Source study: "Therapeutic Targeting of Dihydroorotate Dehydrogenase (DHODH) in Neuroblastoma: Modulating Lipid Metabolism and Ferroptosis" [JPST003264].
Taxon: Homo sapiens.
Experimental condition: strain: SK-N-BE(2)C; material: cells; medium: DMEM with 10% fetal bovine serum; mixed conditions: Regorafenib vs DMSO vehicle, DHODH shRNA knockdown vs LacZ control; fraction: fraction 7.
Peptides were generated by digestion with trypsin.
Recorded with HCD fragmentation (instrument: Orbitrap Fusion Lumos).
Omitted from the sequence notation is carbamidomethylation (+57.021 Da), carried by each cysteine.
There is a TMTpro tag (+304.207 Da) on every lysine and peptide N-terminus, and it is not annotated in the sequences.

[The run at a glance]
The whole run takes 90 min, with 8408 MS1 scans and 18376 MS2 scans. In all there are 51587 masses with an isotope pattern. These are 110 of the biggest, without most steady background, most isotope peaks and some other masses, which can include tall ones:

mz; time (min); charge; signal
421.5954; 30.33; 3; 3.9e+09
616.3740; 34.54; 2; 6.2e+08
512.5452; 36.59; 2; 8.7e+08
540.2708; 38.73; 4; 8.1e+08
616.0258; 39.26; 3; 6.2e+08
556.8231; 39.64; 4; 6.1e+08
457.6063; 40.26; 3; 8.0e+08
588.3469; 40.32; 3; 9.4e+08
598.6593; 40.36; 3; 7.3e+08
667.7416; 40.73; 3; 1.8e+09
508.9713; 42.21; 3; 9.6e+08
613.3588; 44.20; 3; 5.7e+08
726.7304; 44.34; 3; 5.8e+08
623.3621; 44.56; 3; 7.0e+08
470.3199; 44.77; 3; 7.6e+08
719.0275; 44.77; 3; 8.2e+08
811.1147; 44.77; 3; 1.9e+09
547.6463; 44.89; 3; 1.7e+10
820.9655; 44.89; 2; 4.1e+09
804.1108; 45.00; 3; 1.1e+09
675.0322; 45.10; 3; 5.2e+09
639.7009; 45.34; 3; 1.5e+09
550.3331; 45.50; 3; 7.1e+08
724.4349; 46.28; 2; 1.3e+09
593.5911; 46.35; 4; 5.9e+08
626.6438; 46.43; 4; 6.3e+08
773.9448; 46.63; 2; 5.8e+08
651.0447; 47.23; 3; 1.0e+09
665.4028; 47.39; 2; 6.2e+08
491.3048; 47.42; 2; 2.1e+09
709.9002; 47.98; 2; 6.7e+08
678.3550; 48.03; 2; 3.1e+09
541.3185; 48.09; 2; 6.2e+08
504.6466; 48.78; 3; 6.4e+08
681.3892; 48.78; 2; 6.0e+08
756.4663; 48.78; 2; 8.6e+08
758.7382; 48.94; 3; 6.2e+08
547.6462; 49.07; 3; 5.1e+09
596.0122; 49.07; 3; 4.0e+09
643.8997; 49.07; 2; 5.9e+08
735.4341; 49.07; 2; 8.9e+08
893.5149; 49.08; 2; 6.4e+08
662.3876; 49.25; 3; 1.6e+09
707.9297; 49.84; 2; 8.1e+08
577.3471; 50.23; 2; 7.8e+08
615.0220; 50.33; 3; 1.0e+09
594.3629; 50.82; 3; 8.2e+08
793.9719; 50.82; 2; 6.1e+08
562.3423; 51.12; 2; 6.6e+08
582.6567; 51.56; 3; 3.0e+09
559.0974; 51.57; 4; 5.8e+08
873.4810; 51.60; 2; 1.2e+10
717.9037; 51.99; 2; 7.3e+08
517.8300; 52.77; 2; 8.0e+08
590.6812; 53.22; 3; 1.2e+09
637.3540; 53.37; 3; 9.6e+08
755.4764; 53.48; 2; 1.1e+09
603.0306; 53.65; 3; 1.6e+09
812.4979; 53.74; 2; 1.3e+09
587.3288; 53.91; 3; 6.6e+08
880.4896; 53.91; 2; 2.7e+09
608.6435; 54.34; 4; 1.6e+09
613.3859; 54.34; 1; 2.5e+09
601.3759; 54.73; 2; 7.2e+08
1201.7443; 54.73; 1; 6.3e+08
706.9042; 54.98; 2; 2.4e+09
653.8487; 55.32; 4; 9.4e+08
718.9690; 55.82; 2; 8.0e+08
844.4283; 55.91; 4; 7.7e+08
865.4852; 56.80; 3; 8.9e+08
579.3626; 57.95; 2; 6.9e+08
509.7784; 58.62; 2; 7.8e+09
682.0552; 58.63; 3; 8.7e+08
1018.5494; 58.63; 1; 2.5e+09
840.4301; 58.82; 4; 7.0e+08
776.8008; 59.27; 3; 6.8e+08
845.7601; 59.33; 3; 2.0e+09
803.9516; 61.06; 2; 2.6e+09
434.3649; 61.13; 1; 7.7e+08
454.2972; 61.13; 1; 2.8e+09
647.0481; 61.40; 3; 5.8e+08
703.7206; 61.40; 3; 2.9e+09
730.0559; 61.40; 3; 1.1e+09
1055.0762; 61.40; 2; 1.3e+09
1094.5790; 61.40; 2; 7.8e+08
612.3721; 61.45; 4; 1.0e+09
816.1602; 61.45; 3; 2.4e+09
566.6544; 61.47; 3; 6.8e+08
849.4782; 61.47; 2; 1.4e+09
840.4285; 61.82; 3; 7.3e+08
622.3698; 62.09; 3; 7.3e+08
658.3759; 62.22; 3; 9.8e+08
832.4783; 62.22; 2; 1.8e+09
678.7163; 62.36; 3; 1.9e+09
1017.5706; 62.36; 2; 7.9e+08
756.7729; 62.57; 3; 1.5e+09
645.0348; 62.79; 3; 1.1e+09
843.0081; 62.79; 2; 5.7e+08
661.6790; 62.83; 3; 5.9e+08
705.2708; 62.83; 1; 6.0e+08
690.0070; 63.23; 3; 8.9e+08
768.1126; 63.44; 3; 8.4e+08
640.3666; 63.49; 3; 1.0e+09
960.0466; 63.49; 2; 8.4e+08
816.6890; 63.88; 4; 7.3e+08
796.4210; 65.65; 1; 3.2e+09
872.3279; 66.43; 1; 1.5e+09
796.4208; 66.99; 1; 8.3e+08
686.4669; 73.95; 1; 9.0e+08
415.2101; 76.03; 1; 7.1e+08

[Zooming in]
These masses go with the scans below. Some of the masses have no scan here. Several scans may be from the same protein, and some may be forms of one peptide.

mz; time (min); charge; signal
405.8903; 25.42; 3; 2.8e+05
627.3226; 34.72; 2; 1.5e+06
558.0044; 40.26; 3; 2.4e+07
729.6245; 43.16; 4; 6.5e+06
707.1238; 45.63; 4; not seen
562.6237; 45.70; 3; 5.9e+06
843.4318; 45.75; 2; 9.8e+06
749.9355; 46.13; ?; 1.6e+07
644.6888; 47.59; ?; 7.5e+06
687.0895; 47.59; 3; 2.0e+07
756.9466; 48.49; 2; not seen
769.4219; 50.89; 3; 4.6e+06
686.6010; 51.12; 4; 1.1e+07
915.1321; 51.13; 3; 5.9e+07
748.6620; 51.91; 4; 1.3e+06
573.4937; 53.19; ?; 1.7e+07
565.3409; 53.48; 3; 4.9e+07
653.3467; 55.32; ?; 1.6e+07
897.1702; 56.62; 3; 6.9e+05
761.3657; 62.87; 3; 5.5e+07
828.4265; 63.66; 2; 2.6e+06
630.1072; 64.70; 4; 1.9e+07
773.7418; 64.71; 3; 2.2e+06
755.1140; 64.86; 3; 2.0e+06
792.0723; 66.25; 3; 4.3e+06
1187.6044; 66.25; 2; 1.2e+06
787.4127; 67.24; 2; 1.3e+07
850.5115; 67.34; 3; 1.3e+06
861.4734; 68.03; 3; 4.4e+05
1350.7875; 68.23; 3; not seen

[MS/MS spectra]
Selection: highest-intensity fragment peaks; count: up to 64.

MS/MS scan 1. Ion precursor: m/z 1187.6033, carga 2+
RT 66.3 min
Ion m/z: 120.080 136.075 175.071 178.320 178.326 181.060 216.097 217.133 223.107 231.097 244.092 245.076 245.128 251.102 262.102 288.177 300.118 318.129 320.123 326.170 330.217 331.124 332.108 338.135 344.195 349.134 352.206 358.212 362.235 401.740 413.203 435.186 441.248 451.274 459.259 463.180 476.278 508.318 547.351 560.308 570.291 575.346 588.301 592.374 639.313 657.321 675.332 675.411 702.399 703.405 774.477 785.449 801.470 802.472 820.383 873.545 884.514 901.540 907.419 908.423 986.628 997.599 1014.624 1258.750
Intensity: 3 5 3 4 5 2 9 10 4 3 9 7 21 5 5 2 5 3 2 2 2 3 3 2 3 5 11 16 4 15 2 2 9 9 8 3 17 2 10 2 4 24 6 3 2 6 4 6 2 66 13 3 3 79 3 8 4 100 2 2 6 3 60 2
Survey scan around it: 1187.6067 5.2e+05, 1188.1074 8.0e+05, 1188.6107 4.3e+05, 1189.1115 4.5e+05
Assigned peaks: 262.102 -> y(2) +QD, 349.134 -> y(3) +S, 362.235 -> b(1) +G, 476.278 -> b(2) +N, 575.346 -> b(3) +V, 703.405 -> b(4) +Q, 802.472 -> b(5) +V, 901.540 -> b(6) +V, 1014.624 -> b(7) +I, 1258.750 -> b(9) +PF, 244.092 -> y(2)-H2O, 245.076 -> y(2)-NH3, 331.124 -> y(3)-H2O, 332.108 -> y(3)-NH3, 785.449 -> b(5)-NH3, 884.514 -> b(6)-NH3, 997.599 -> b(7)-NH3, 547.351 -> a(3), 675.411 -> a(4), 774.477 -> a(5), 873.545 -> a(6), 986.628 -> a(7), 175.071 -> internal SS, 216.097 -> internal SQ, 217.133 -> internal PF-CO, 223.107 -> internal SY-CO, 231.097 -> internal TE, 245.128 -> internal PF, 251.102 -> internal SY, 300.118 -> internal TES-H2O, 318.129 -> internal TES, 320.123 -> internal SYS-H2O, 338.135 -> internal SYS, 358.212 -> internal IPF, 459.259 -> internal PFLT, 588.301 -> internal PFLTE, 675.332 -> internal PFLTES, 120.080 -> immonium F, 136.075 -> immonium Y
Matches:
1. GNVQVVIPFLTESYSSSQD - near certain

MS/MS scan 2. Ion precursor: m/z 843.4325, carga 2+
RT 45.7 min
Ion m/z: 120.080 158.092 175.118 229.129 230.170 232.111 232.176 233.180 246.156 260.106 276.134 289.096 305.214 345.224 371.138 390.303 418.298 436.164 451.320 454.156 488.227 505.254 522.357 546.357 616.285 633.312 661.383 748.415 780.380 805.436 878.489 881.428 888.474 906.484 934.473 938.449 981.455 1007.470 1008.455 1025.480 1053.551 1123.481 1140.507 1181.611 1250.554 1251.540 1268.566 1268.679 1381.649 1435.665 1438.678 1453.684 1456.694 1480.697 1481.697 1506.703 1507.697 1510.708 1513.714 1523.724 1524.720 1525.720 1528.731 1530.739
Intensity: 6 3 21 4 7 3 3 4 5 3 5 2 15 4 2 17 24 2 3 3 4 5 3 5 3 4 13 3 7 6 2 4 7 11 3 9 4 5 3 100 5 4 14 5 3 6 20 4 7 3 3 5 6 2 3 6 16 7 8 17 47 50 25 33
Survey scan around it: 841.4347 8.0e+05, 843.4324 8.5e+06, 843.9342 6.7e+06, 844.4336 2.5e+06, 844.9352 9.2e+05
Assigned peaks: 175.118 -> y(1) +R, 246.156 -> y(2) +A, 345.224 -> y(3) +V, 505.254 -> y(4) +C, 633.312 -> y(5) +Q, 780.380 -> y(6) +F, 881.428 -> y(7) +T, 938.449 -> y(8) +G, 1025.480 -> y(9) +S, 1140.507 -> y(10) +D, 1268.566 -> y(11) +Q, 418.298 -> b(1) +L, 546.357 -> b(2) +Q, 661.383 -> b(3) +D, 748.415 -> b(4) +S, 805.436 -> b(5) +G, 906.484 -> b(6) +T, 1053.551 -> b(7) +F, 1181.611 -> b(8) +Q, 158.092 -> y(1)-NH3, 229.129 -> y(2)-NH3, 488.227 -> y(4)-NH3, 616.285 -> y(5)-NH3, 1007.470 -> y(9)-H2O, 1008.455 -> y(9)-NH3, 1123.481 -> y(10)-NH3, 1250.554 -> y(11)-H2O, 1251.540 -> y(11)-NH3, 888.474 -> b(6)-H2O, 390.303 -> a(1), 878.489 -> a(6), 232.111 -> internal CV-CO, 260.106 -> internal CV, 276.134 -> internal FQ, 289.096 -> internal QC, 436.164 -> internal FQC, 120.080 -> immonium F, 305.214 -> whole tag
Matches:
1. LQDSGTFQCVAR - near certain

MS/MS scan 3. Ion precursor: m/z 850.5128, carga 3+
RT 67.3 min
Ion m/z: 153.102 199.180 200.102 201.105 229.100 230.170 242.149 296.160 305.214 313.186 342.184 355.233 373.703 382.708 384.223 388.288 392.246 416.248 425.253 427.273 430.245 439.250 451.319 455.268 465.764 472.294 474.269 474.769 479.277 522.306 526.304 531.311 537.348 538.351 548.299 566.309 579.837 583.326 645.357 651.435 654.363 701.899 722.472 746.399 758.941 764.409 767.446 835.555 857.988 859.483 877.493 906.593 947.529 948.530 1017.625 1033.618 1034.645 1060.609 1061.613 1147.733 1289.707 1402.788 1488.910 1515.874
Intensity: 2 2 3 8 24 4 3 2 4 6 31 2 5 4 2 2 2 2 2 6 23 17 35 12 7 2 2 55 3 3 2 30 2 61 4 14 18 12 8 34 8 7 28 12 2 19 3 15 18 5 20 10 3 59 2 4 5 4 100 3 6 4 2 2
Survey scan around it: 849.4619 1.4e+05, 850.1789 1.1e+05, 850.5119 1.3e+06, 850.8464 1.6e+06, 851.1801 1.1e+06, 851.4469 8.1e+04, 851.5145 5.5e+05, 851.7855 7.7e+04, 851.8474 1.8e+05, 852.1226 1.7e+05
Assigned peaks: 451.319 -> y(1) +K, 538.351 -> y(2) +S, 651.435 -> y(3) +L, 722.472 -> y(4) +A, 835.555 -> y(5) +L, 906.593 -> y(6) +A, 1034.645 -> y(7) +Q, 1147.733 -> y(8) +L, 1488.910 -> y(11) +PML, 392.246 -> b(1) +S, 479.277 -> b(2) +S, 566.309 -> b(3) +S, 764.409 -> b(5) +PT, 877.493 -> b(6) +I, 948.530 -> b(7) +A, 1061.613 -> b(8) +L, 1289.707 -> b(10) +PM, 1402.788 -> b(11) +L, 1515.874 -> b(12) +L, 1017.625 -> y(7)-NH3, 548.299 -> b(3)-H2O, 645.357 -> b(4)-H2O, 746.399 -> b(5)-H2O, 859.483 -> b(6)-H2O, 1033.618 -> a(8), 200.102 -> internal QA, 201.105 -> internal PM-CO, 229.100 -> internal PM, 242.149 -> internal LQ, 313.186 -> internal LQA, 342.184 -> internal LPM, 355.233 -> internal LLQ, 384.223 -> internal QALA, 455.268 -> internal LPML, 583.326 -> internal PMLLQ, 654.363 -> internal PMLLQA, 305.214 -> whole tag
Matches:
1. SSSPTIALPMLLQALALSK - near certain

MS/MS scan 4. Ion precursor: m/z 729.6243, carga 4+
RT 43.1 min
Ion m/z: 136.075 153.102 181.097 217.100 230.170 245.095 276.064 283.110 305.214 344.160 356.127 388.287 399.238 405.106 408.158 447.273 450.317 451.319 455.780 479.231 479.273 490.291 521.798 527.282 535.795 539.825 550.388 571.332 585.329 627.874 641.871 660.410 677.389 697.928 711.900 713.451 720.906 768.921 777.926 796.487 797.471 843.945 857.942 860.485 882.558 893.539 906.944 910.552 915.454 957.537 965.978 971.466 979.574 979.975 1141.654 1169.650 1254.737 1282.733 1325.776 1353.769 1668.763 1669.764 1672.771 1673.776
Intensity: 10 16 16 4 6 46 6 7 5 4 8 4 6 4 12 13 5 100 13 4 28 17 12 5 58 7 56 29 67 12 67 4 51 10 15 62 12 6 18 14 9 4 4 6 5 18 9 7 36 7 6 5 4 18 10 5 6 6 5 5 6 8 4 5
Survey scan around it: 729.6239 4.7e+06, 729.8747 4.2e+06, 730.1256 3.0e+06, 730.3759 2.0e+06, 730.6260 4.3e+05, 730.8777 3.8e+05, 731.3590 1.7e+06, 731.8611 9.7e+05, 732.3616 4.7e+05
Assigned peaks: 451.319 -> y(1) +K, 550.388 -> y(2) +V, 713.451 -> y(3) +Y, 860.485 -> y(4) +M[+15.9949], 957.537 -> y(5) +P, 479.273 -> y(5)(2+), 660.410 -> b(3) +RQA, 797.471 -> b(4) +H, 399.238 -> b(4)(2+), 910.552 -> b(5) +L, 455.780 -> b(5)(2+), 535.795 -> b(6)(2+) +C, 1169.650 -> b(7) +V, 585.329 -> b(7)(2+), 1282.733 -> b(8) +L, 641.871 -> b(8)(2+), 1353.769 -> b(9) +A, 677.389 -> b(9)(2+), 720.906 -> b(10)(2+) +S, 777.926 -> b(11)(2+) +N, 857.942 -> b(12)(2+) +C, 915.454 -> b(13)(2+) +D, 979.975 -> b(14)(2+) +E, 796.487 -> y(4)-CH4SO, 893.539 -> y(5)-CH4SO, 447.273 -> y(5)-CH4SO(2+), 527.282 -> b(6)-NH3(2+), 711.900 -> b(10)-H2O(2+), 768.921 -> b(11)-H2O(2+), 906.944 -> b(13)-NH3(2+), 971.466 -> b(14)-NH3(2+), 882.558 -> a(5), 1141.654 -> a(7), 1254.737 -> a(8), 1325.776 -> a(9), 217.100 -> internal PM[+15.9949]-CO, 245.095 -> internal PM[+15.9949], 276.064 -> internal CD, 405.106 -> internal CDE, 408.158 -> internal PM[+15.9949]Y, 136.075 -> immonium Y, 305.214 -> whole tag
Matches:
1. RQAHLCVLASNCDEPM[+15.9949]YVK - near certain

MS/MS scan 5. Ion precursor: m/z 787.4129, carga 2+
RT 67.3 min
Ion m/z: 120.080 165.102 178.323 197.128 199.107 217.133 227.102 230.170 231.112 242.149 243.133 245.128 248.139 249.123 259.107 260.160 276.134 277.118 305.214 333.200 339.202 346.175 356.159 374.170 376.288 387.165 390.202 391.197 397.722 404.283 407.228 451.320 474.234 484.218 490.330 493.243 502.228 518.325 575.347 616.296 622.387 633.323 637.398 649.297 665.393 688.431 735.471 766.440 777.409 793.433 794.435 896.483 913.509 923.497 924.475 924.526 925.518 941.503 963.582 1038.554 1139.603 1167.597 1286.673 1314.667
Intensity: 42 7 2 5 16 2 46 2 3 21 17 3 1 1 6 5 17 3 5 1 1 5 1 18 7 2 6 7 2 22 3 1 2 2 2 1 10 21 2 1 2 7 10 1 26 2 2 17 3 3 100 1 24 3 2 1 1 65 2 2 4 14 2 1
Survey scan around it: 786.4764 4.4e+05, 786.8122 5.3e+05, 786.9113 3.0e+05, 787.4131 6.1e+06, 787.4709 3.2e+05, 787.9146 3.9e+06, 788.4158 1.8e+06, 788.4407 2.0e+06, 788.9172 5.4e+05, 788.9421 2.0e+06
Assigned peaks: 260.160 -> y(2) +QL, 407.228 -> y(3) +F, 633.323 -> y(5) +PE, 404.283 -> b(1) +V, 518.325 -> b(2) +N, 665.393 -> b(3) +F, 794.435 -> b(4) +E, 941.503 -> b(5) +F, 1038.554 -> b(6) +P, 1167.597 -> b(7) +E, 1314.667 -> b(8) +F, 242.149 -> y(2)-H2O, 243.133 -> y(2)-NH3, 390.202 -> y(3)-NH3, 616.296 -> y(5)-NH3, 777.409 -> b(4)-NH3, 923.497 -> b(5)-H2O, 924.475 -> b(5)-NH3, 376.288 -> a(1), 490.330 -> a(2), 637.398 -> a(3), 766.440 -> a(4), 913.509 -> a(5), 1139.603 -> a(7), 1286.673 -> a(8), 199.107 -> internal PE-CO, 217.133 -> internal FP-CO, 227.102 -> internal PE, 245.128 -> internal FP, 248.139 -> internal FQ-CO, 249.123 -> internal FE-CO, 259.107 -> internal FE-H2O, 276.134 -> internal FQ, 277.118 -> internal FE, 356.159 -> internal EFP-H2O, 374.170 -> internal EFP, 502.228 -> internal PEFQ, 120.080 -> immonium F, 305.214 -> whole tag
Matches:
1. VNFEFPEFQL - near certain

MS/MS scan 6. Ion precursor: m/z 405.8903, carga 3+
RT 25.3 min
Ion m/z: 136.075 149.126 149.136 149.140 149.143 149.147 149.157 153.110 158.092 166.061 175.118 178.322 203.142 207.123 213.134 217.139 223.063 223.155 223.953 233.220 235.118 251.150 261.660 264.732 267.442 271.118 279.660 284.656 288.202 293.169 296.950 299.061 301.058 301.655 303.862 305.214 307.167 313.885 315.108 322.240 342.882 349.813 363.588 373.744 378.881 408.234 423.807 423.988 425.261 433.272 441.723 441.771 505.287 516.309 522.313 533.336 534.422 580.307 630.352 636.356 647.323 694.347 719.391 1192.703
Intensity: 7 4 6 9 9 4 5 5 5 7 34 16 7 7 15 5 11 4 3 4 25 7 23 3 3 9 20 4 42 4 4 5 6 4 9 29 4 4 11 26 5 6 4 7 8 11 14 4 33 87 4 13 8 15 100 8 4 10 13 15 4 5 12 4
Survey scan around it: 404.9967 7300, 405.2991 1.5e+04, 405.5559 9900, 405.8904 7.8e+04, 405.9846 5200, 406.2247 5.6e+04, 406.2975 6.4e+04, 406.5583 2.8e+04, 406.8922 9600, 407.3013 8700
Assigned peaks: 175.118 -> y(1) +R, 288.202 -> y(2) +I, 425.261 -> y(3) +H, 213.134 -> y(3)(2+), 522.313 -> y(4) +P, 261.660 -> y(4)(2+), 636.356 -> y(5) +N, 433.272 -> b(1) +Q, 580.307 -> b(2) +M[+15.9949], 694.347 -> b(3) +N, 158.092 -> y(1)-NH3, 408.234 -> y(3)-NH3, 505.287 -> y(4)-NH3, 719.391 -> y(6)-CH4SO, 516.309 -> b(2)-CH4SO, 630.352 -> b(3)-CH4SO, 207.123 -> internal PH-CO, 223.155 -> internal HI-CO, 235.118 -> internal PH, 251.150 -> internal HI, 305.214 -> whole tag
Matches:
1. QM[+15.9949]NPHIR - near certain

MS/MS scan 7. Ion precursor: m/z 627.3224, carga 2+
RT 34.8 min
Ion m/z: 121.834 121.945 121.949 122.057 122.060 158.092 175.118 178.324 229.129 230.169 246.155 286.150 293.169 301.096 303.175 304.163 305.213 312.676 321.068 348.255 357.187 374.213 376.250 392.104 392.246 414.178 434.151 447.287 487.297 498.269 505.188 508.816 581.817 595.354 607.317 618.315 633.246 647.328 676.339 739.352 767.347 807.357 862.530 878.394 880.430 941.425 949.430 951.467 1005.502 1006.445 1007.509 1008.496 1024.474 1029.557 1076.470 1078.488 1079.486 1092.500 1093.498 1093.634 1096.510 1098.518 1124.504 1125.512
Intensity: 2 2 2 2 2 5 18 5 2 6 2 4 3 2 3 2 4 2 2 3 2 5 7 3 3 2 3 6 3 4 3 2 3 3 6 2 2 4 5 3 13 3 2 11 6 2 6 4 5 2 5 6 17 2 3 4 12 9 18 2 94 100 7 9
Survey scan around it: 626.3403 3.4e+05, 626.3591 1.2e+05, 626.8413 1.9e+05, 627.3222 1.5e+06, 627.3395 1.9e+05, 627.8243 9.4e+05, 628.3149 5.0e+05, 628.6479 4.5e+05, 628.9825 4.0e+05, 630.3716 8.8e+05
Assigned peaks: 175.118 -> y(1) +R, 246.155 -> y(2) +A, 303.175 -> y(3) +G, 374.213 -> y(4) +A, 487.297 -> y(5) +L, 647.328 -> y(6) +C, 807.357 -> y(7) +C, 878.394 -> y(8) +A, 376.250 -> b(1) +A, 447.287 -> b(2) +A, 607.317 -> b(3) +C, 767.347 -> b(4) +C, 880.430 -> b(5) +L, 951.467 -> b(6) +A, 1008.496 -> b(7) +G, 158.092 -> y(1)-NH3, 229.129 -> y(2)-NH3, 286.150 -> y(3)-NH3, 357.187 -> y(4)-NH3, 348.255 -> a(1), 739.352 -> a(4), 618.315 -> precursor-H2O(2+), 392.104 -> internal ACC, 434.151 -> internal CCL, 505.188 -> internal ACCL, 305.213 -> whole tag
Matches:
1. AACCLAGAR - near certain

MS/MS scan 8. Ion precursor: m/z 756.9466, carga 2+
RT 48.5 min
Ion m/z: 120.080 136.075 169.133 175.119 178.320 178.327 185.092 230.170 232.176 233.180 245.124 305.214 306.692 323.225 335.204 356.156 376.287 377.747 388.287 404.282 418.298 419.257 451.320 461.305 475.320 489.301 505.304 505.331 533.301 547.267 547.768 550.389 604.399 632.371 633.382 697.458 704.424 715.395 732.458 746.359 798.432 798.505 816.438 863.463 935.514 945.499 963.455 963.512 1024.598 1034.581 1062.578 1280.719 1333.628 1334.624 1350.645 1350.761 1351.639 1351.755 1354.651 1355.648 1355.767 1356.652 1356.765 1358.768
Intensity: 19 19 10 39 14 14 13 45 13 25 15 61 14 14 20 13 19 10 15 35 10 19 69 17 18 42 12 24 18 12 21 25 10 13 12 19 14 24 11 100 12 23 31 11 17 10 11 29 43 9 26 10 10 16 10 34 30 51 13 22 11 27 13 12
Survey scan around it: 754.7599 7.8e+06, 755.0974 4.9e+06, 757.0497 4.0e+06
Assigned peaks: 451.320 -> y(1) +K, 550.389 -> y(2) +V, 697.458 -> y(3) +F, 798.505 -> y(4) +T, 1024.598 -> y(6) +PE, 489.301 -> b(2) +PS, 715.395 -> b(4) +PE, 816.438 -> b(5) +T, 963.512 -> b(6) +F, 1062.578 -> b(7) +V, 798.432 -> b(5)-H2O, 945.499 -> b(6)-H2O, 461.305 -> a(2), 935.514 -> a(6), 1034.581 -> a(7), 120.080 -> immonium F, 305.214 -> whole tag
Matches:
1. PSPETFVK - near certain

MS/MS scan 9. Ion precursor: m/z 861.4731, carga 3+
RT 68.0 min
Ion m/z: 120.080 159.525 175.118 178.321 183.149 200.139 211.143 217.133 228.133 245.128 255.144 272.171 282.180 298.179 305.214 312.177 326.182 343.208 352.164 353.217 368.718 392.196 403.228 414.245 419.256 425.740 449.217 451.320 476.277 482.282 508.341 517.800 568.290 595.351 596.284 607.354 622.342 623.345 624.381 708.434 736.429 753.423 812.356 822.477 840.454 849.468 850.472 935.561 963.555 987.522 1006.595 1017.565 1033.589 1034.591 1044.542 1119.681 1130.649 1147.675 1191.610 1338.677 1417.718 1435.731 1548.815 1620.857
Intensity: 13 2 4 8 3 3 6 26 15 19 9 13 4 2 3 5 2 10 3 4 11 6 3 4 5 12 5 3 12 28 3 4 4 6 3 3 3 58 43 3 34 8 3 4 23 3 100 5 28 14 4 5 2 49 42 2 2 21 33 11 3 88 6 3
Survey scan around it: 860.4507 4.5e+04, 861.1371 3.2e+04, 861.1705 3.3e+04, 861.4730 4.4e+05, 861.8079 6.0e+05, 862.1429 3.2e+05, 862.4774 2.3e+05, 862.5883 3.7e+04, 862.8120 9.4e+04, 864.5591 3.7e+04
Assigned peaks: 175.118 -> y(1) +R, 272.171 -> y(2) +P, 343.208 -> y(3) +A, 414.245 -> y(4) +A, 624.381 -> y(6) +PL, 753.423 -> y(7) +E, 840.454 -> y(8) +S, 987.522 -> y(9) +F, 1044.542 -> y(10) +G, 1191.610 -> y(11) +F, 1338.677 -> y(12) +F, 1435.731 -> y(13) +P, 1548.815 -> y(14) +L, 419.256 -> b(1) +N, 476.277 -> b(2) +G, 623.345 -> b(3) +F, 736.429 -> b(4) +L, 850.472 -> b(5) +N, 963.555 -> b(6) +L, 1034.591 -> b(7) +A, 1147.675 -> b(8) +L, 255.144 -> y(2)-NH3, 326.182 -> y(3)-NH3, 607.354 -> y(6)-NH3, 1417.718 -> y(13)-H2O, 1017.565 -> b(7)-NH3, 1130.649 -> b(8)-NH3, 595.351 -> a(3), 708.434 -> a(4), 822.477 -> a(5), 935.561 -> a(6), 1006.595 -> a(7), 1119.681 -> a(8), 183.149 -> internal LP-CO, 200.139 -> internal LN-CO, 211.143 -> internal LP, 217.133 -> internal PF-CO, 228.133 -> internal LN, 245.128 -> internal PF, 282.180 -> internal ALP, 352.164 -> internal FFG, 353.217 -> internal PLAA, 392.196 -> internal PFF, 449.217 -> internal PFFG, 596.284 -> internal PFFGF, 120.080 -> immonium F, 305.214 -> whole tag
Matches:
1. NGFLNLALPFFGFSEPLAAPR - near certain

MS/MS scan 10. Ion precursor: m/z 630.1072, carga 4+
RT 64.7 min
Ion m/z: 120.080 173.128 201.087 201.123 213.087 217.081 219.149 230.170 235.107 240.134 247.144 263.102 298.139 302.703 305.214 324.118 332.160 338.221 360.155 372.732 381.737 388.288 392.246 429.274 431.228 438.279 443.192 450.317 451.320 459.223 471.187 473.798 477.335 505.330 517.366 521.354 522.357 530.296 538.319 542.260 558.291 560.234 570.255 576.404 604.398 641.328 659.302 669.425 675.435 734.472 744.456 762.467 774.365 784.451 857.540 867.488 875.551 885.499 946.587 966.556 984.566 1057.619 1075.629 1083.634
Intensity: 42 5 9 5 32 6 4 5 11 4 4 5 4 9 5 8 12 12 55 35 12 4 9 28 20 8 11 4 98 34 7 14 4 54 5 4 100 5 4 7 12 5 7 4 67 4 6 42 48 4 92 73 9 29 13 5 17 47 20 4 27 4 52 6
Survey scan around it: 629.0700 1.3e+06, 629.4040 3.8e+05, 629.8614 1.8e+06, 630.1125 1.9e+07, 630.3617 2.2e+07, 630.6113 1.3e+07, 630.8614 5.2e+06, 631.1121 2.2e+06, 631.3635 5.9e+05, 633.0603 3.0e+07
Assigned peaks: 451.320 -> y(1) +K, 522.357 -> y(2) +A, 669.425 -> y(3) +F, 784.451 -> y(4) +D, 885.499 -> y(5) +T, 984.566 -> y(6) +V, 1083.634 -> y(7) +V, 392.246 -> b(1) +S, 505.330 -> b(2) +L, 604.398 -> b(3) +V, 675.435 -> b(4) +A, 762.467 -> b(5) +S, 875.551 -> b(6) +L, 946.587 -> b(7) +A, 1075.629 -> b(8) +E, 867.488 -> y(5)-H2O, 966.556 -> y(6)-H2O, 744.456 -> b(5)-H2O, 857.540 -> b(6)-H2O, 1057.619 -> b(8)-H2O, 477.335 -> a(2), 576.404 -> a(3), 734.472 -> a(5), 173.128 -> internal SL-CO, 201.087 -> internal AE, 201.123 -> internal SL, 213.087 -> internal PD, 217.081 -> internal TD, 219.149 -> internal FV-CO, 235.107 -> internal DF-CO, 247.144 -> internal FV, 263.102 -> internal DF, 298.139 -> internal AEP, 360.155 -> internal PDF, 459.223 -> internal PDFV, 558.291 -> internal PDFVV, 120.080 -> immonium F, 305.214 -> whole tag
Matches:
1. SLVASLAEPDFVVTDFAK - near certain

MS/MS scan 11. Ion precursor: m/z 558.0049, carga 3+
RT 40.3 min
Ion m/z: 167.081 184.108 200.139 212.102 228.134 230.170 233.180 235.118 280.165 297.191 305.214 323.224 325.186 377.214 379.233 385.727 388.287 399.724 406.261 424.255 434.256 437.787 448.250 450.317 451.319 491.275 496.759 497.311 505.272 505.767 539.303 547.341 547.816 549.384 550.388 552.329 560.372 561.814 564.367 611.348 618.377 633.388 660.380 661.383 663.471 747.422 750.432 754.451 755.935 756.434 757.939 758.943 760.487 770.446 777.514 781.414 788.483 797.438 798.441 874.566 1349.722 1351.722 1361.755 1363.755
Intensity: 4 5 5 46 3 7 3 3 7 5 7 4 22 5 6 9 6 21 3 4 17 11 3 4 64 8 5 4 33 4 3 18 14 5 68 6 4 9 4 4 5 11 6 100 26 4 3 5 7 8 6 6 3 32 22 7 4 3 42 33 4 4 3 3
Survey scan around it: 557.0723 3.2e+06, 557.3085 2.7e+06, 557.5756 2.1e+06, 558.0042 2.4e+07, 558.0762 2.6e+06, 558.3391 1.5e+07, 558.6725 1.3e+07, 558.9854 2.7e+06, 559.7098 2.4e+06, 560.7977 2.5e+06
Assigned peaks: 451.319 -> y(1) +K, 550.388 -> y(2) +V, 663.471 -> y(3) +I, 777.514 -> y(4) +N, 874.566 -> y(5) +P, 437.787 -> y(5)(2+), 434.256 -> b(1) +E, 547.341 -> b(2) +L, 661.383 -> b(3) +N, 798.441 -> b(4) +H, 399.724 -> b(4)(2+), 448.250 -> b(5)(2+) +P, 505.272 -> b(6)(2+) +N, 561.814 -> b(7)(2+) +I, 611.348 -> b(8)(2+) +V, 760.487 -> y(4)-NH3, 781.414 -> b(4)-NH3, 496.759 -> b(6)-NH3(2+), 406.261 -> a(1), 633.388 -> a(3), 770.446 -> a(4), 552.329 -> precursor-NH3(3+), 184.108 -> internal PN-CO, 200.139 -> internal LN-CO, 212.102 -> internal PN, 228.134 -> internal LN, 235.118 -> internal HP, 325.186 -> internal PNI, 424.255 -> internal PNIV, 305.214 -> whole tag
Matches:
1. ELNHPNIVK - near certain

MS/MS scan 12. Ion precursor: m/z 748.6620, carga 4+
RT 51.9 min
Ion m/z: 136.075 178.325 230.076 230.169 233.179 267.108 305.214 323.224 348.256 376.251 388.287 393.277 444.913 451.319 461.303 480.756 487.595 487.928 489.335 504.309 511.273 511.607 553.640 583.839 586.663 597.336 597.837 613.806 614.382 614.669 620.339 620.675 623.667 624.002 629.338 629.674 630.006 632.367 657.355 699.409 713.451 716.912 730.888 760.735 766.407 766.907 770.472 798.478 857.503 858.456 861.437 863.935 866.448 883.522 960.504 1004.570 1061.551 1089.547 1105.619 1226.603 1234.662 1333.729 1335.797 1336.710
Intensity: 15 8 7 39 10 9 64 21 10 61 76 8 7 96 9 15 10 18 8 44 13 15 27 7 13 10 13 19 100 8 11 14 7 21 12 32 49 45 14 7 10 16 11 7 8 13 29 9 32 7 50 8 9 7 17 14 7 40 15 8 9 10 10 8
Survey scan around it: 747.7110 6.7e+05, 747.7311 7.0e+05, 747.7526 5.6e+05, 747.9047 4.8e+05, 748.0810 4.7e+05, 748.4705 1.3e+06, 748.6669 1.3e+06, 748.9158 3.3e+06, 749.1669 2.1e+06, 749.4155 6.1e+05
Assigned peaks: 451.319 -> y(1) +K, 614.382 -> y(2) +Y, 713.451 -> y(3) +V, 770.472 -> y(4) +G, 857.503 -> y(5) +S, 1004.570 -> y(6) +F, 1105.619 -> y(7) +T, 1234.662 -> y(8) +E, 1333.729 -> y(9) +V, 883.522 -> y(10)(2+) +K, 376.251 -> b(1) +A, 504.309 -> b(2) +Q, 632.367 -> b(3) +Q, 861.437 -> b(5) +NN[+0.9840], 960.504 -> b(6) +V, 1089.547 -> b(7) +E, 1226.603 -> b(8) +H, 613.806 -> b(8)(2+), 553.640 -> b(9)(3+) +K, 586.663 -> b(10)(3+) +V, 629.674 -> b(11)(3+) +E, 348.256 -> a(1), 1061.551 -> a(7), 230.076 -> internal NN[+0.9840], 267.108 -> internal EH, 699.409 -> internal EHK, 798.478 -> internal VEHK, 136.075 -> immonium Y, 305.214 -> whole tag, 630.006 -> b(11)(3+)+i
Matches:
1. AQQNN[+0.9840]VEHKVETFSGVYK - likely
2. AQQN[+0.9840]NVEHKVETFSGVYK - long shot

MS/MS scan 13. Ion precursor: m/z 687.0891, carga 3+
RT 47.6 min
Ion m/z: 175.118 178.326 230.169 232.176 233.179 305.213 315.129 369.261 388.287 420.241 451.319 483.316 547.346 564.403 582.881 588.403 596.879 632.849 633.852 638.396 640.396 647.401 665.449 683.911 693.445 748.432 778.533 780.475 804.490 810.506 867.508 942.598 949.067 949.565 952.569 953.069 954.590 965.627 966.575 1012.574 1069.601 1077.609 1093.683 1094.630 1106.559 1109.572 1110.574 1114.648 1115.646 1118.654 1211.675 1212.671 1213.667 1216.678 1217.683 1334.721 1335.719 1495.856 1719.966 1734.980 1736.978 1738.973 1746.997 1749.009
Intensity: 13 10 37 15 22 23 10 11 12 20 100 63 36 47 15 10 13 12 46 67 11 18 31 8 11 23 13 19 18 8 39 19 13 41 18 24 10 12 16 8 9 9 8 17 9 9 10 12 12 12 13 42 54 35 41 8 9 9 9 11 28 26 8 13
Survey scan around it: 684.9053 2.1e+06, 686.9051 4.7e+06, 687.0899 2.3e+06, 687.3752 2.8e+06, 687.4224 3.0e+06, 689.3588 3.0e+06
Assigned peaks: 451.319 -> y(1) +K, 564.403 -> y(2) +I, 693.445 -> y(3) +E, 780.475 -> y(4) +S, 867.508 -> y(5) +S, 966.575 -> y(6) +V, 1094.630 -> y(7) +Q, 369.261 -> b(1)(2+) +K, 965.627 -> b(3) +LD, 483.316 -> b(3)(2+), 1093.683 -> b(4) +Q, 547.346 -> b(4)(2+), 596.879 -> b(5)(2+) +V, 640.396 -> b(6)(2+) +S, 683.911 -> b(7)(2+) +S, 1495.856 -> b(8) +E, 748.432 -> b(8)(2+), 1077.609 -> y(7)-NH3, 305.213 -> whole tag
Matches:
1. KLDQVSSEIK - near certain

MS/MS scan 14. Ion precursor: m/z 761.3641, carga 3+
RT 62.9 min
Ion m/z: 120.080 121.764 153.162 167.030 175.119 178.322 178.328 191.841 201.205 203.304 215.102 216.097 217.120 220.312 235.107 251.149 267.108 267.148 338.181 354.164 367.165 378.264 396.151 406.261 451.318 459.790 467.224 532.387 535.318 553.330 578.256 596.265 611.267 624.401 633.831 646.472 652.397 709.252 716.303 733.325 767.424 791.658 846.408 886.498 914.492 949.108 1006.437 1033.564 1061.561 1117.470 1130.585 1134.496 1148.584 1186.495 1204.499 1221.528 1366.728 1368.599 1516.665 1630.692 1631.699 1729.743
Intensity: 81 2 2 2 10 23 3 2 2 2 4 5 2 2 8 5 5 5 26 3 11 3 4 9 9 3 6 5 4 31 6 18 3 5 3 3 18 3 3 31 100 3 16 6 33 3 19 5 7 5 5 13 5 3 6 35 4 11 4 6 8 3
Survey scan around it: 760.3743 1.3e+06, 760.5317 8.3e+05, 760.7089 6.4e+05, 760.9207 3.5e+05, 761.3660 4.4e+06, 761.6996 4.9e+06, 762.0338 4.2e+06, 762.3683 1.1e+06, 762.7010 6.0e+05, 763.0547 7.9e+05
Assigned peaks: 175.119 -> y(1) +R, 338.181 -> y(2) +Y, 467.224 -> y(3) +E, 596.265 -> y(4) +E, 733.325 -> y(5) +H, 367.165 -> y(5)(2+), 846.408 -> y(6) +L, 1006.437 -> y(7) +C, 1134.496 -> y(8) +Q, 1221.528 -> y(9) +S, 611.267 -> y(9)(2+), 1368.599 -> y(10) +F, 1630.692 -> y(12) +DF, 406.261 -> b(1) +T, 553.330 -> b(2) +F, 652.397 -> b(3) +V, 767.424 -> b(4) +D, 914.492 -> b(5) +F, 1061.561 -> b(6) +F, 1148.584 -> b(7) +S, 578.256 -> y(4)-H2O, 716.303 -> y(5)-NH3, 1117.470 -> y(8)-NH3, 1204.499 -> y(9)-NH3, 535.318 -> b(2)-H2O, 1130.585 -> b(7)-H2O, 378.264 -> a(1), 624.401 -> a(3), 886.498 -> a(5), 1033.564 -> a(6), 215.102 -> internal VD, 216.097 -> internal SQ, 235.107 -> internal FS, 251.149 -> internal LH, 267.108 -> internal HE, 396.151 -> internal HEE, 120.080 -> immonium F, 1631.699 -> y(12)+i
Matches:
1. TFVDFFSQCLHEEYR - near certain

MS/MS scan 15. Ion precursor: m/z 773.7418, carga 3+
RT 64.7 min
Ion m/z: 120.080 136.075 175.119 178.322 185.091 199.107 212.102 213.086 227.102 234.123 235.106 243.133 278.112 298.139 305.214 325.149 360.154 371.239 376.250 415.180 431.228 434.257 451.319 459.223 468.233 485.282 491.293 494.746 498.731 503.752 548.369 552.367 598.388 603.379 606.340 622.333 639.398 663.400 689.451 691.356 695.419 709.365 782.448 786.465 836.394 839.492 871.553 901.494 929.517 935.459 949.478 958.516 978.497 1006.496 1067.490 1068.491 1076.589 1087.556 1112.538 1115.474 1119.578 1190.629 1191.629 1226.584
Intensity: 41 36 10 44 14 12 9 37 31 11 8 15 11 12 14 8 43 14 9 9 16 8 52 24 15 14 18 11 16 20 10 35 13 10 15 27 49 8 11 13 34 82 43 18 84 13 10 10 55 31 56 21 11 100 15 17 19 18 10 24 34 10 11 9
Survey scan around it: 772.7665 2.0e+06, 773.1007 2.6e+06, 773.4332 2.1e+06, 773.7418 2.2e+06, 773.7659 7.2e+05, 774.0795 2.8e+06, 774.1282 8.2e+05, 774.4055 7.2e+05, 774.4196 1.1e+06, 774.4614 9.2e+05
Assigned peaks: 451.319 -> y(1) +K, 552.367 -> y(2) +T, 639.398 -> y(3) +S, 786.465 -> y(4) +F, 901.494 -> y(5) +D, 958.516 -> y(6) +G, 1087.556 -> y(7) +E, 491.293 -> b(1) +W, 622.333 -> b(2) +M, 709.365 -> b(3) +S, 935.459 -> b(5) +PE, 1006.496 -> b(6) +A, 1119.578 -> b(7) +I, 691.356 -> b(3)-H2O, 978.497 -> a(6), 298.139 -> internal PEA, 415.180 -> internal LEGD, 120.080 -> immonium F, 305.214 -> whole tag
Matches:
1. WMSPEAILEGDFSTK - near certain

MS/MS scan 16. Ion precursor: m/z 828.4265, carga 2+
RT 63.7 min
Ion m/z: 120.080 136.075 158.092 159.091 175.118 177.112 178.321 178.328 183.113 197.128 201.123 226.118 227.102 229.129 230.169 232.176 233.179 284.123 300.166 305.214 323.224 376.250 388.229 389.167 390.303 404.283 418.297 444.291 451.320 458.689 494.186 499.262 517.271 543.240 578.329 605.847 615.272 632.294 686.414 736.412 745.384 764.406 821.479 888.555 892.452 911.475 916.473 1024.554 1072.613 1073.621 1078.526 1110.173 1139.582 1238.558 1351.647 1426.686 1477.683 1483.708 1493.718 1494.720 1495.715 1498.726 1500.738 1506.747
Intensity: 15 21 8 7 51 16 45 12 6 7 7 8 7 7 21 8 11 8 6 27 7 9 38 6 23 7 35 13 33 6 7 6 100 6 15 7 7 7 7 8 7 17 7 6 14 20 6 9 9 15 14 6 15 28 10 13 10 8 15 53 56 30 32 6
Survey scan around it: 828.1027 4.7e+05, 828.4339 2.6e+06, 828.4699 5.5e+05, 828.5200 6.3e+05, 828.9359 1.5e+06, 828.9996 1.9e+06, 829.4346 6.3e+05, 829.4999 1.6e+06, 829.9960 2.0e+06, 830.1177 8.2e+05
Assigned peaks: 175.118 -> y(1) +R, 388.229 -> y(4) +AAA, 517.271 -> y(5) +E, 632.294 -> y(6) +D, 745.384 -> y(7) +L, 892.452 -> y(8) +F, 1078.526 -> y(9) +W, 1238.558 -> y(10) +C, 418.297 -> b(1) +L, 578.329 -> b(2) +C, 764.406 -> b(3) +W, 911.475 -> b(4) +F, 1024.554 -> b(5) +L, 1139.582 -> b(6) +D, 158.092 -> y(1)-NH3, 229.129 -> y(2)-NH3, 300.166 -> y(3)-NH3, 499.262 -> y(5)-H2O, 615.272 -> y(6)-NH3, 390.303 -> a(1), 736.412 -> a(3), 494.186 -> internal CWF, 120.080 -> immonium F, 159.091 -> immonium W, 305.214 -> whole tag
Matches:
1. LCWFLDEAAAR - near certain

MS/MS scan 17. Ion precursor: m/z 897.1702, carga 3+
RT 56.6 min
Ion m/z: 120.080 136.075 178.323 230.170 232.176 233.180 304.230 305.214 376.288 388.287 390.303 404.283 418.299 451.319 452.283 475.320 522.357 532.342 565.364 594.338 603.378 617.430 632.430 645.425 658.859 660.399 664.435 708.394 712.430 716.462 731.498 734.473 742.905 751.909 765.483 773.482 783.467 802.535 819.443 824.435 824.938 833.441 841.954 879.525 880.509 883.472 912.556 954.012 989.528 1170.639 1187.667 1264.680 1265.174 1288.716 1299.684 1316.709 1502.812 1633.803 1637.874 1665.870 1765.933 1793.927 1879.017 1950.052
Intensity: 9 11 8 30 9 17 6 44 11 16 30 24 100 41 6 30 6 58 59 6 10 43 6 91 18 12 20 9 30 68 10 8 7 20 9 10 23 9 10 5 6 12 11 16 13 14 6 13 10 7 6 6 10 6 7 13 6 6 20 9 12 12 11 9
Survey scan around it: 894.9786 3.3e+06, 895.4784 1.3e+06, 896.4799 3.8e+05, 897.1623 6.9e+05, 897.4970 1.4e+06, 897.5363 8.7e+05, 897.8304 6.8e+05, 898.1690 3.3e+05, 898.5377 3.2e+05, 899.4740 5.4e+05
Assigned peaks: 451.319 -> y(1) +K, 565.364 -> y(2) +N, 712.430 -> y(3) +F, 783.467 -> y(4) +A, 404.283 -> b(1) +V, 475.320 -> b(2) +A, 603.378 -> b(3) +Q, 660.399 -> b(4) +G, 773.482 -> b(5) +I, 1187.667 -> b(8) +REE, 594.338 -> b(8)(2+), 1316.709 -> b(9) +E, 658.859 -> b(9)(2+), 708.394 -> b(10)(2+) +V, 1502.812 -> b(11) +S, 751.909 -> b(11)(2+), 1665.870 -> b(12) +Y, 833.441 -> b(12)(2+), 1793.927 -> b(13) +Q, 954.012 -> b(14)(2+) +L, 989.528 -> b(15)(2+) +A, 879.525 -> y(5)-NH3, 912.556 -> b(6)-NH3, 1170.639 -> b(8)-NH3, 1299.684 -> b(9)-NH3, 742.905 -> b(11)-H2O(2+), 824.435 -> b(12)-H2O(2+), 376.288 -> a(1), 1288.716 -> a(9), 1637.874 -> a(12), 1765.933 -> a(13), 120.080 -> immonium F, 136.075 -> immonium Y, 305.214 -> whole tag, 824.938 -> b(12)-H2O(2+)+i
Matches:
1. VAQGIREEEVSYQLAFNK - very likely

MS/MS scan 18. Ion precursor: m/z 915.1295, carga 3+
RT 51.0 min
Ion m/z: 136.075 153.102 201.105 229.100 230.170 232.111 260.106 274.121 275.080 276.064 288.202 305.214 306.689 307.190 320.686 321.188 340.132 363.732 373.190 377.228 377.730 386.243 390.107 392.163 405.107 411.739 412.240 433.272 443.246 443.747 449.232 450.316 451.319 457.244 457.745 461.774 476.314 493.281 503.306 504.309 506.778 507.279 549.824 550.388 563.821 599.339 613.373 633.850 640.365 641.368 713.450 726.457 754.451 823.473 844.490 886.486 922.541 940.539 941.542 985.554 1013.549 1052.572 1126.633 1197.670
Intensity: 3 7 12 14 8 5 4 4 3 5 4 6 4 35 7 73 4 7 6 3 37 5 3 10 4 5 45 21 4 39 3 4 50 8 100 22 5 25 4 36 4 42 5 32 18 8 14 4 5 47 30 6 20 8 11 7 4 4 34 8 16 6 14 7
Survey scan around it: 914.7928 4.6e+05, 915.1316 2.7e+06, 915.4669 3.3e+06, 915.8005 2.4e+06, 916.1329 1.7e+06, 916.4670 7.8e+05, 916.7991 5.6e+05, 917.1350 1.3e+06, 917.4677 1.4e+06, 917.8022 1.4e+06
Against scan 4, this peptide measures about 172.10 Da lighter. Recurring here: scan 4's y(1), y(2) and y(3).
Assigned peaks: 451.319 -> y(1) +K, 550.388 -> y(2) +V, 713.450 -> y(3) +Y, 844.490 -> y(4) +M, 941.542 -> y(5) +P, 433.272 -> b(1) +Q, 504.309 -> b(2) +A, 641.368 -> b(3) +H, 321.188 -> b(3)(2+), 754.451 -> b(4) +L, 377.730 -> b(4)(2+), 457.745 -> b(5)(2+) +C, 1013.549 -> b(6) +V, 507.279 -> b(6)(2+), 1126.633 -> b(7) +L, 563.821 -> b(7)(2+), 1197.670 -> b(8) +A, 599.339 -> b(8)(2+), 1052.572 -> y(6)-H2O, 449.232 -> b(5)-NH3(2+), 633.850 -> b(9)-H2O(2+), 476.314 -> a(2), 613.373 -> a(3), 726.457 -> a(4), 985.554 -> a(6), 201.105 -> internal PM-CO, 229.100 -> internal PM, 232.111 -> internal CV-CO, 260.106 -> internal CV, 274.121 -> internal LC, 275.080 -> internal NC, 276.064 -> internal CD, 373.190 -> internal LCV, 390.107 -> internal NCD, 392.163 -> internal PMY, 405.107 -> internal CDE, 136.075 -> immonium Y, 305.214 -> whole tag
Matches:
1. QAHLCVLASNCDEPMYVK - near certain

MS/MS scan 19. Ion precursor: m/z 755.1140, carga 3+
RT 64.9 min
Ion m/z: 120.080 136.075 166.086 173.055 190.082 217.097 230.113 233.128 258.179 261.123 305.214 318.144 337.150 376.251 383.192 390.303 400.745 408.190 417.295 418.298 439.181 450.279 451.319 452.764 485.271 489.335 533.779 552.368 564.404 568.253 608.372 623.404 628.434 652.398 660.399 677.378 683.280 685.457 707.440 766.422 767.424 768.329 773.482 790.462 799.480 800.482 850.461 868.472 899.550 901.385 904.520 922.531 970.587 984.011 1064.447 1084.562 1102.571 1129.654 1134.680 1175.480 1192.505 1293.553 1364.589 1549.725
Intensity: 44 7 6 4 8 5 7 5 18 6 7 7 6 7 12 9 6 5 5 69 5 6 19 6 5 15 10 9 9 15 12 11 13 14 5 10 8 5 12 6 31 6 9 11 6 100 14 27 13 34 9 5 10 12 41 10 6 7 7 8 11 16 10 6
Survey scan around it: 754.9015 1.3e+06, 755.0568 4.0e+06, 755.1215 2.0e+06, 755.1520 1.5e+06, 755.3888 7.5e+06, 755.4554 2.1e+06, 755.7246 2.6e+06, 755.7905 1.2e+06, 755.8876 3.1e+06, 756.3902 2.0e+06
Assigned peaks: 451.319 -> y(1) +K, 552.368 -> y(2) +T, 623.404 -> y(3) +A, 1129.654 -> y(7), 608.372 -> b(3) +GVF, 707.440 -> b(4) +V, 922.531 -> b(6) +QS, 1134.680 -> b(8) +VL, 904.520 -> b(6)-H2O, 120.080 -> immonium F, 136.075 -> immonium Y, 305.214 -> whole tag
Matches:
1. GVFVQSVLPYFVATK - near certain

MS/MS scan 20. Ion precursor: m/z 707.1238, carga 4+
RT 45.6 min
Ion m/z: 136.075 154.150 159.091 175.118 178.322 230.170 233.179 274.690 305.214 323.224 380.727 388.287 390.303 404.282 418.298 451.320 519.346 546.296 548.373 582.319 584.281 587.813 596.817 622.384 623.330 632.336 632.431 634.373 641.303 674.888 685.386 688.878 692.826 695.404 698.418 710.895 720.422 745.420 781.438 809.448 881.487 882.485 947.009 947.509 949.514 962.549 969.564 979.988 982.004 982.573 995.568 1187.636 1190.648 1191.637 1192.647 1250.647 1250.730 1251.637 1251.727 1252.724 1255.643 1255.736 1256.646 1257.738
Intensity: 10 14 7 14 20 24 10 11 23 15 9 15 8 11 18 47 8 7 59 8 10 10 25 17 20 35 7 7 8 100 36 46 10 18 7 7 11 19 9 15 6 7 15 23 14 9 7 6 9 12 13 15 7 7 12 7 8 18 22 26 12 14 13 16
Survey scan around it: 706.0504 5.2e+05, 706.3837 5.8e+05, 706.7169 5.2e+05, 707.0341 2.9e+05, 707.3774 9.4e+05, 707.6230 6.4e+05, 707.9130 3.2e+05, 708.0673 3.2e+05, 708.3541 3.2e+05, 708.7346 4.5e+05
Assigned peaks: 451.320 -> y(1) +K, 548.373 -> y(2) +P, 274.690 -> y(2)(2+), 720.422 -> y(4) +GD, 546.296 -> b(7)(2+), 596.817 -> b(8)(2+) +T, 632.336 -> b(9)(2+) +A, 688.878 -> b(10)(2+) +L, 745.420 -> b(11)(2+) +L, 809.448 -> b(12)(2+) +Q, 587.813 -> b(8)-H2O(2+), 623.330 -> b(9)-H2O(2+), 136.075 -> immonium Y, 305.214 -> whole tag
Matches:
1. TTVYQGHTALLQCEAQGDPK - very likely

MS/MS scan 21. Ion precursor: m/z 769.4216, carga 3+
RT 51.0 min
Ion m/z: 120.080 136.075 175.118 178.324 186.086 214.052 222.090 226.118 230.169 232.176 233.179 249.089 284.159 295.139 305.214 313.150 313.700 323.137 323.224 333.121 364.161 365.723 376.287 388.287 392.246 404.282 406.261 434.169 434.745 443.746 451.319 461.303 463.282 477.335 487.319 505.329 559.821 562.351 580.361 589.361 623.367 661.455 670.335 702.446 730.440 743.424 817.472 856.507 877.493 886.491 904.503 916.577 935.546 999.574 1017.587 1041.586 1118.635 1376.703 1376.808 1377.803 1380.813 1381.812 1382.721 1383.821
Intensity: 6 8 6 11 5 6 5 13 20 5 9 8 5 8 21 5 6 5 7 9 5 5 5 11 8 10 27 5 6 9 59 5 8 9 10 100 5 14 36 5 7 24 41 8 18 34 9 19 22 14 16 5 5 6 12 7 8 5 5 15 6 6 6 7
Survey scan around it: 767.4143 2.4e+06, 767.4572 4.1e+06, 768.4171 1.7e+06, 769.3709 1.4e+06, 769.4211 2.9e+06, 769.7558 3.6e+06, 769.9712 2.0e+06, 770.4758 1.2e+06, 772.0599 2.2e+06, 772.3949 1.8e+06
Assigned peaks: 451.319 -> y(1) +K, 580.361 -> y(2) +E, 743.424 -> y(3) +Y, 856.507 -> y(4) +L, 1041.586 -> y(6) +GQ, 406.261 -> b(1) +T, 505.329 -> b(2) +V, 730.440 -> b(4) +PQ, 817.472 -> b(5) +S, 904.503 -> b(6) +S, 1017.587 -> b(7) +L, 1118.635 -> b(8) +T, 562.351 -> y(2)-H2O, 487.319 -> b(2)-H2O, 886.491 -> b(6)-H2O, 999.574 -> b(7)-H2O, 477.335 -> a(2), 702.446 -> a(4), 186.086 -> internal GQ, 226.118 -> internal PQ, 249.089 -> internal TM[+15.9949], 295.139 -> internal PQS-H2O, 313.150 -> internal PQS, 333.121 -> internal M[+15.9949]GQ, 434.169 -> internal TM[+15.9949]GQ, 136.075 -> immonium Y, 305.214 -> whole tag
Matches:
1. TVPQSSLTM[+15.9949]GQLYEK - near certain

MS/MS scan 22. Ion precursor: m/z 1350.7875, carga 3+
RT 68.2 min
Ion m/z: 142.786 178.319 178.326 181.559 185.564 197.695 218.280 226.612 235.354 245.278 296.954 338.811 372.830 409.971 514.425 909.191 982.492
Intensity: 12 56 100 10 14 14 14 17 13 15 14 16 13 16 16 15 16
Assigned peaks: no assignments
Matches: no confident match

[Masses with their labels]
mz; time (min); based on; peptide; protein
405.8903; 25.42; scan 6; QM[+15.9949]NPHIR; UBA1
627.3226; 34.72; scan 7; AACCLAGAR; PGLS
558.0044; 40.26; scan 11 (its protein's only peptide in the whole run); ELNHPNIVK; CDK2 (rests on one peptide)
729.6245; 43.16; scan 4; RQAHLCVLASNCDEPM[+15.9949]YVK; RPS12
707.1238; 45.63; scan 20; TTVYQGHTALLQCEAQGDPK; PTK7
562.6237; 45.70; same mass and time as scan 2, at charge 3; LQDSGTFQCVAR; PTK7
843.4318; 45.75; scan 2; LQDSGTFQCVAR; PTK7
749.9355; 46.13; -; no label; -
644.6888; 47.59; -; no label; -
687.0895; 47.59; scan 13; KLDQVSSEIK; HSD17B12
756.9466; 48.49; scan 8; PSPETFVK; HSD17B12
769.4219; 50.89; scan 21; TVPQSSLTM[+15.9949]GQLYEK; GABARAPL2
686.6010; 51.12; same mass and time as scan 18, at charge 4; QAHLCVLASNCDEPMYVK; RPS12
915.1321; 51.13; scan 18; QAHLCVLASNCDEPMYVK; RPS12
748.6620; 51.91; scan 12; AQQNN[+0.9840]VEHKVETFSGVYK (site uncertain); RPS7
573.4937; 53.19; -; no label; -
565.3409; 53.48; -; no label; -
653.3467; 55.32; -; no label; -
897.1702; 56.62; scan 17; VAQGIREEEVSYQLAFNK; EXOC1
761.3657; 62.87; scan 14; TFVDFFSQCLHEEYR; HSD17B12
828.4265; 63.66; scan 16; LCWFLDEAAAR; PGLS
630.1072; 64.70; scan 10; SLVASLAEPDFVVTDFAK; UBA1
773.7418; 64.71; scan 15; WMSPEAILEGDFSTK; PTK7
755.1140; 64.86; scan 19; GVFVQSVLPYFVATK; HSD17B12
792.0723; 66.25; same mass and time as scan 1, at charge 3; GNVQVVIPFLTESYSSSQD; UBA1
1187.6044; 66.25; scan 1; GNVQVVIPFLTESYSSSQD; UBA1
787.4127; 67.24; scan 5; VNFEFPEFQL; RPS7
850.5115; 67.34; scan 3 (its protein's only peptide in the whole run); SSSPTIALPMLLQALALSK; ANAPC5 (rests on one peptide)
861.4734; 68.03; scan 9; NGFLNLALPFFGFSEPLAAPR; UBA1
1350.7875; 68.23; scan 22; no label; -

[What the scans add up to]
- Scans 1, 6, 9 and 10: 4 peptides of Ubiquitin-like modifier-activating enzyme 1 (UBA1, P22314). These scans cover residues 305-322, 538-544, 605-623 and 924-944 of its 1058 residues.
- Scans 2, 15 and 20: 3 peptides of Inactive tyrosine-protein kinase 7 (PTK7, Q13308). These scans cover residues 93-104, 601-620 and 972-986 of its 1070 residues.
- Scans 4 and 18: 2 peptides of Small ribosomal subunit protein eS12 (RPS12, P25398). These scans cover residues 45-63 of its 132 residues.
- Scans 5 and 12: 2 peptides of Small ribosomal subunit protein eS7 (RPS7, P62081). These scans cover residues 161-178 and 185-194 of its 194 residues.
- Scans 7 and 16: 2 peptides of 6-phosphogluconolactonase (PGLS, O95336). These scans cover residues 30-38 and 236-246 of its 258 residues.
- Scans 8, 13, 14 and 19: 4 peptides of Very-long-chain 3-oxoacyl-CoA reductase (HSD17B12, Q53GQ0). These scans cover residues 86-95, 207-221, 224-238 and 250-257 of its 312 residues.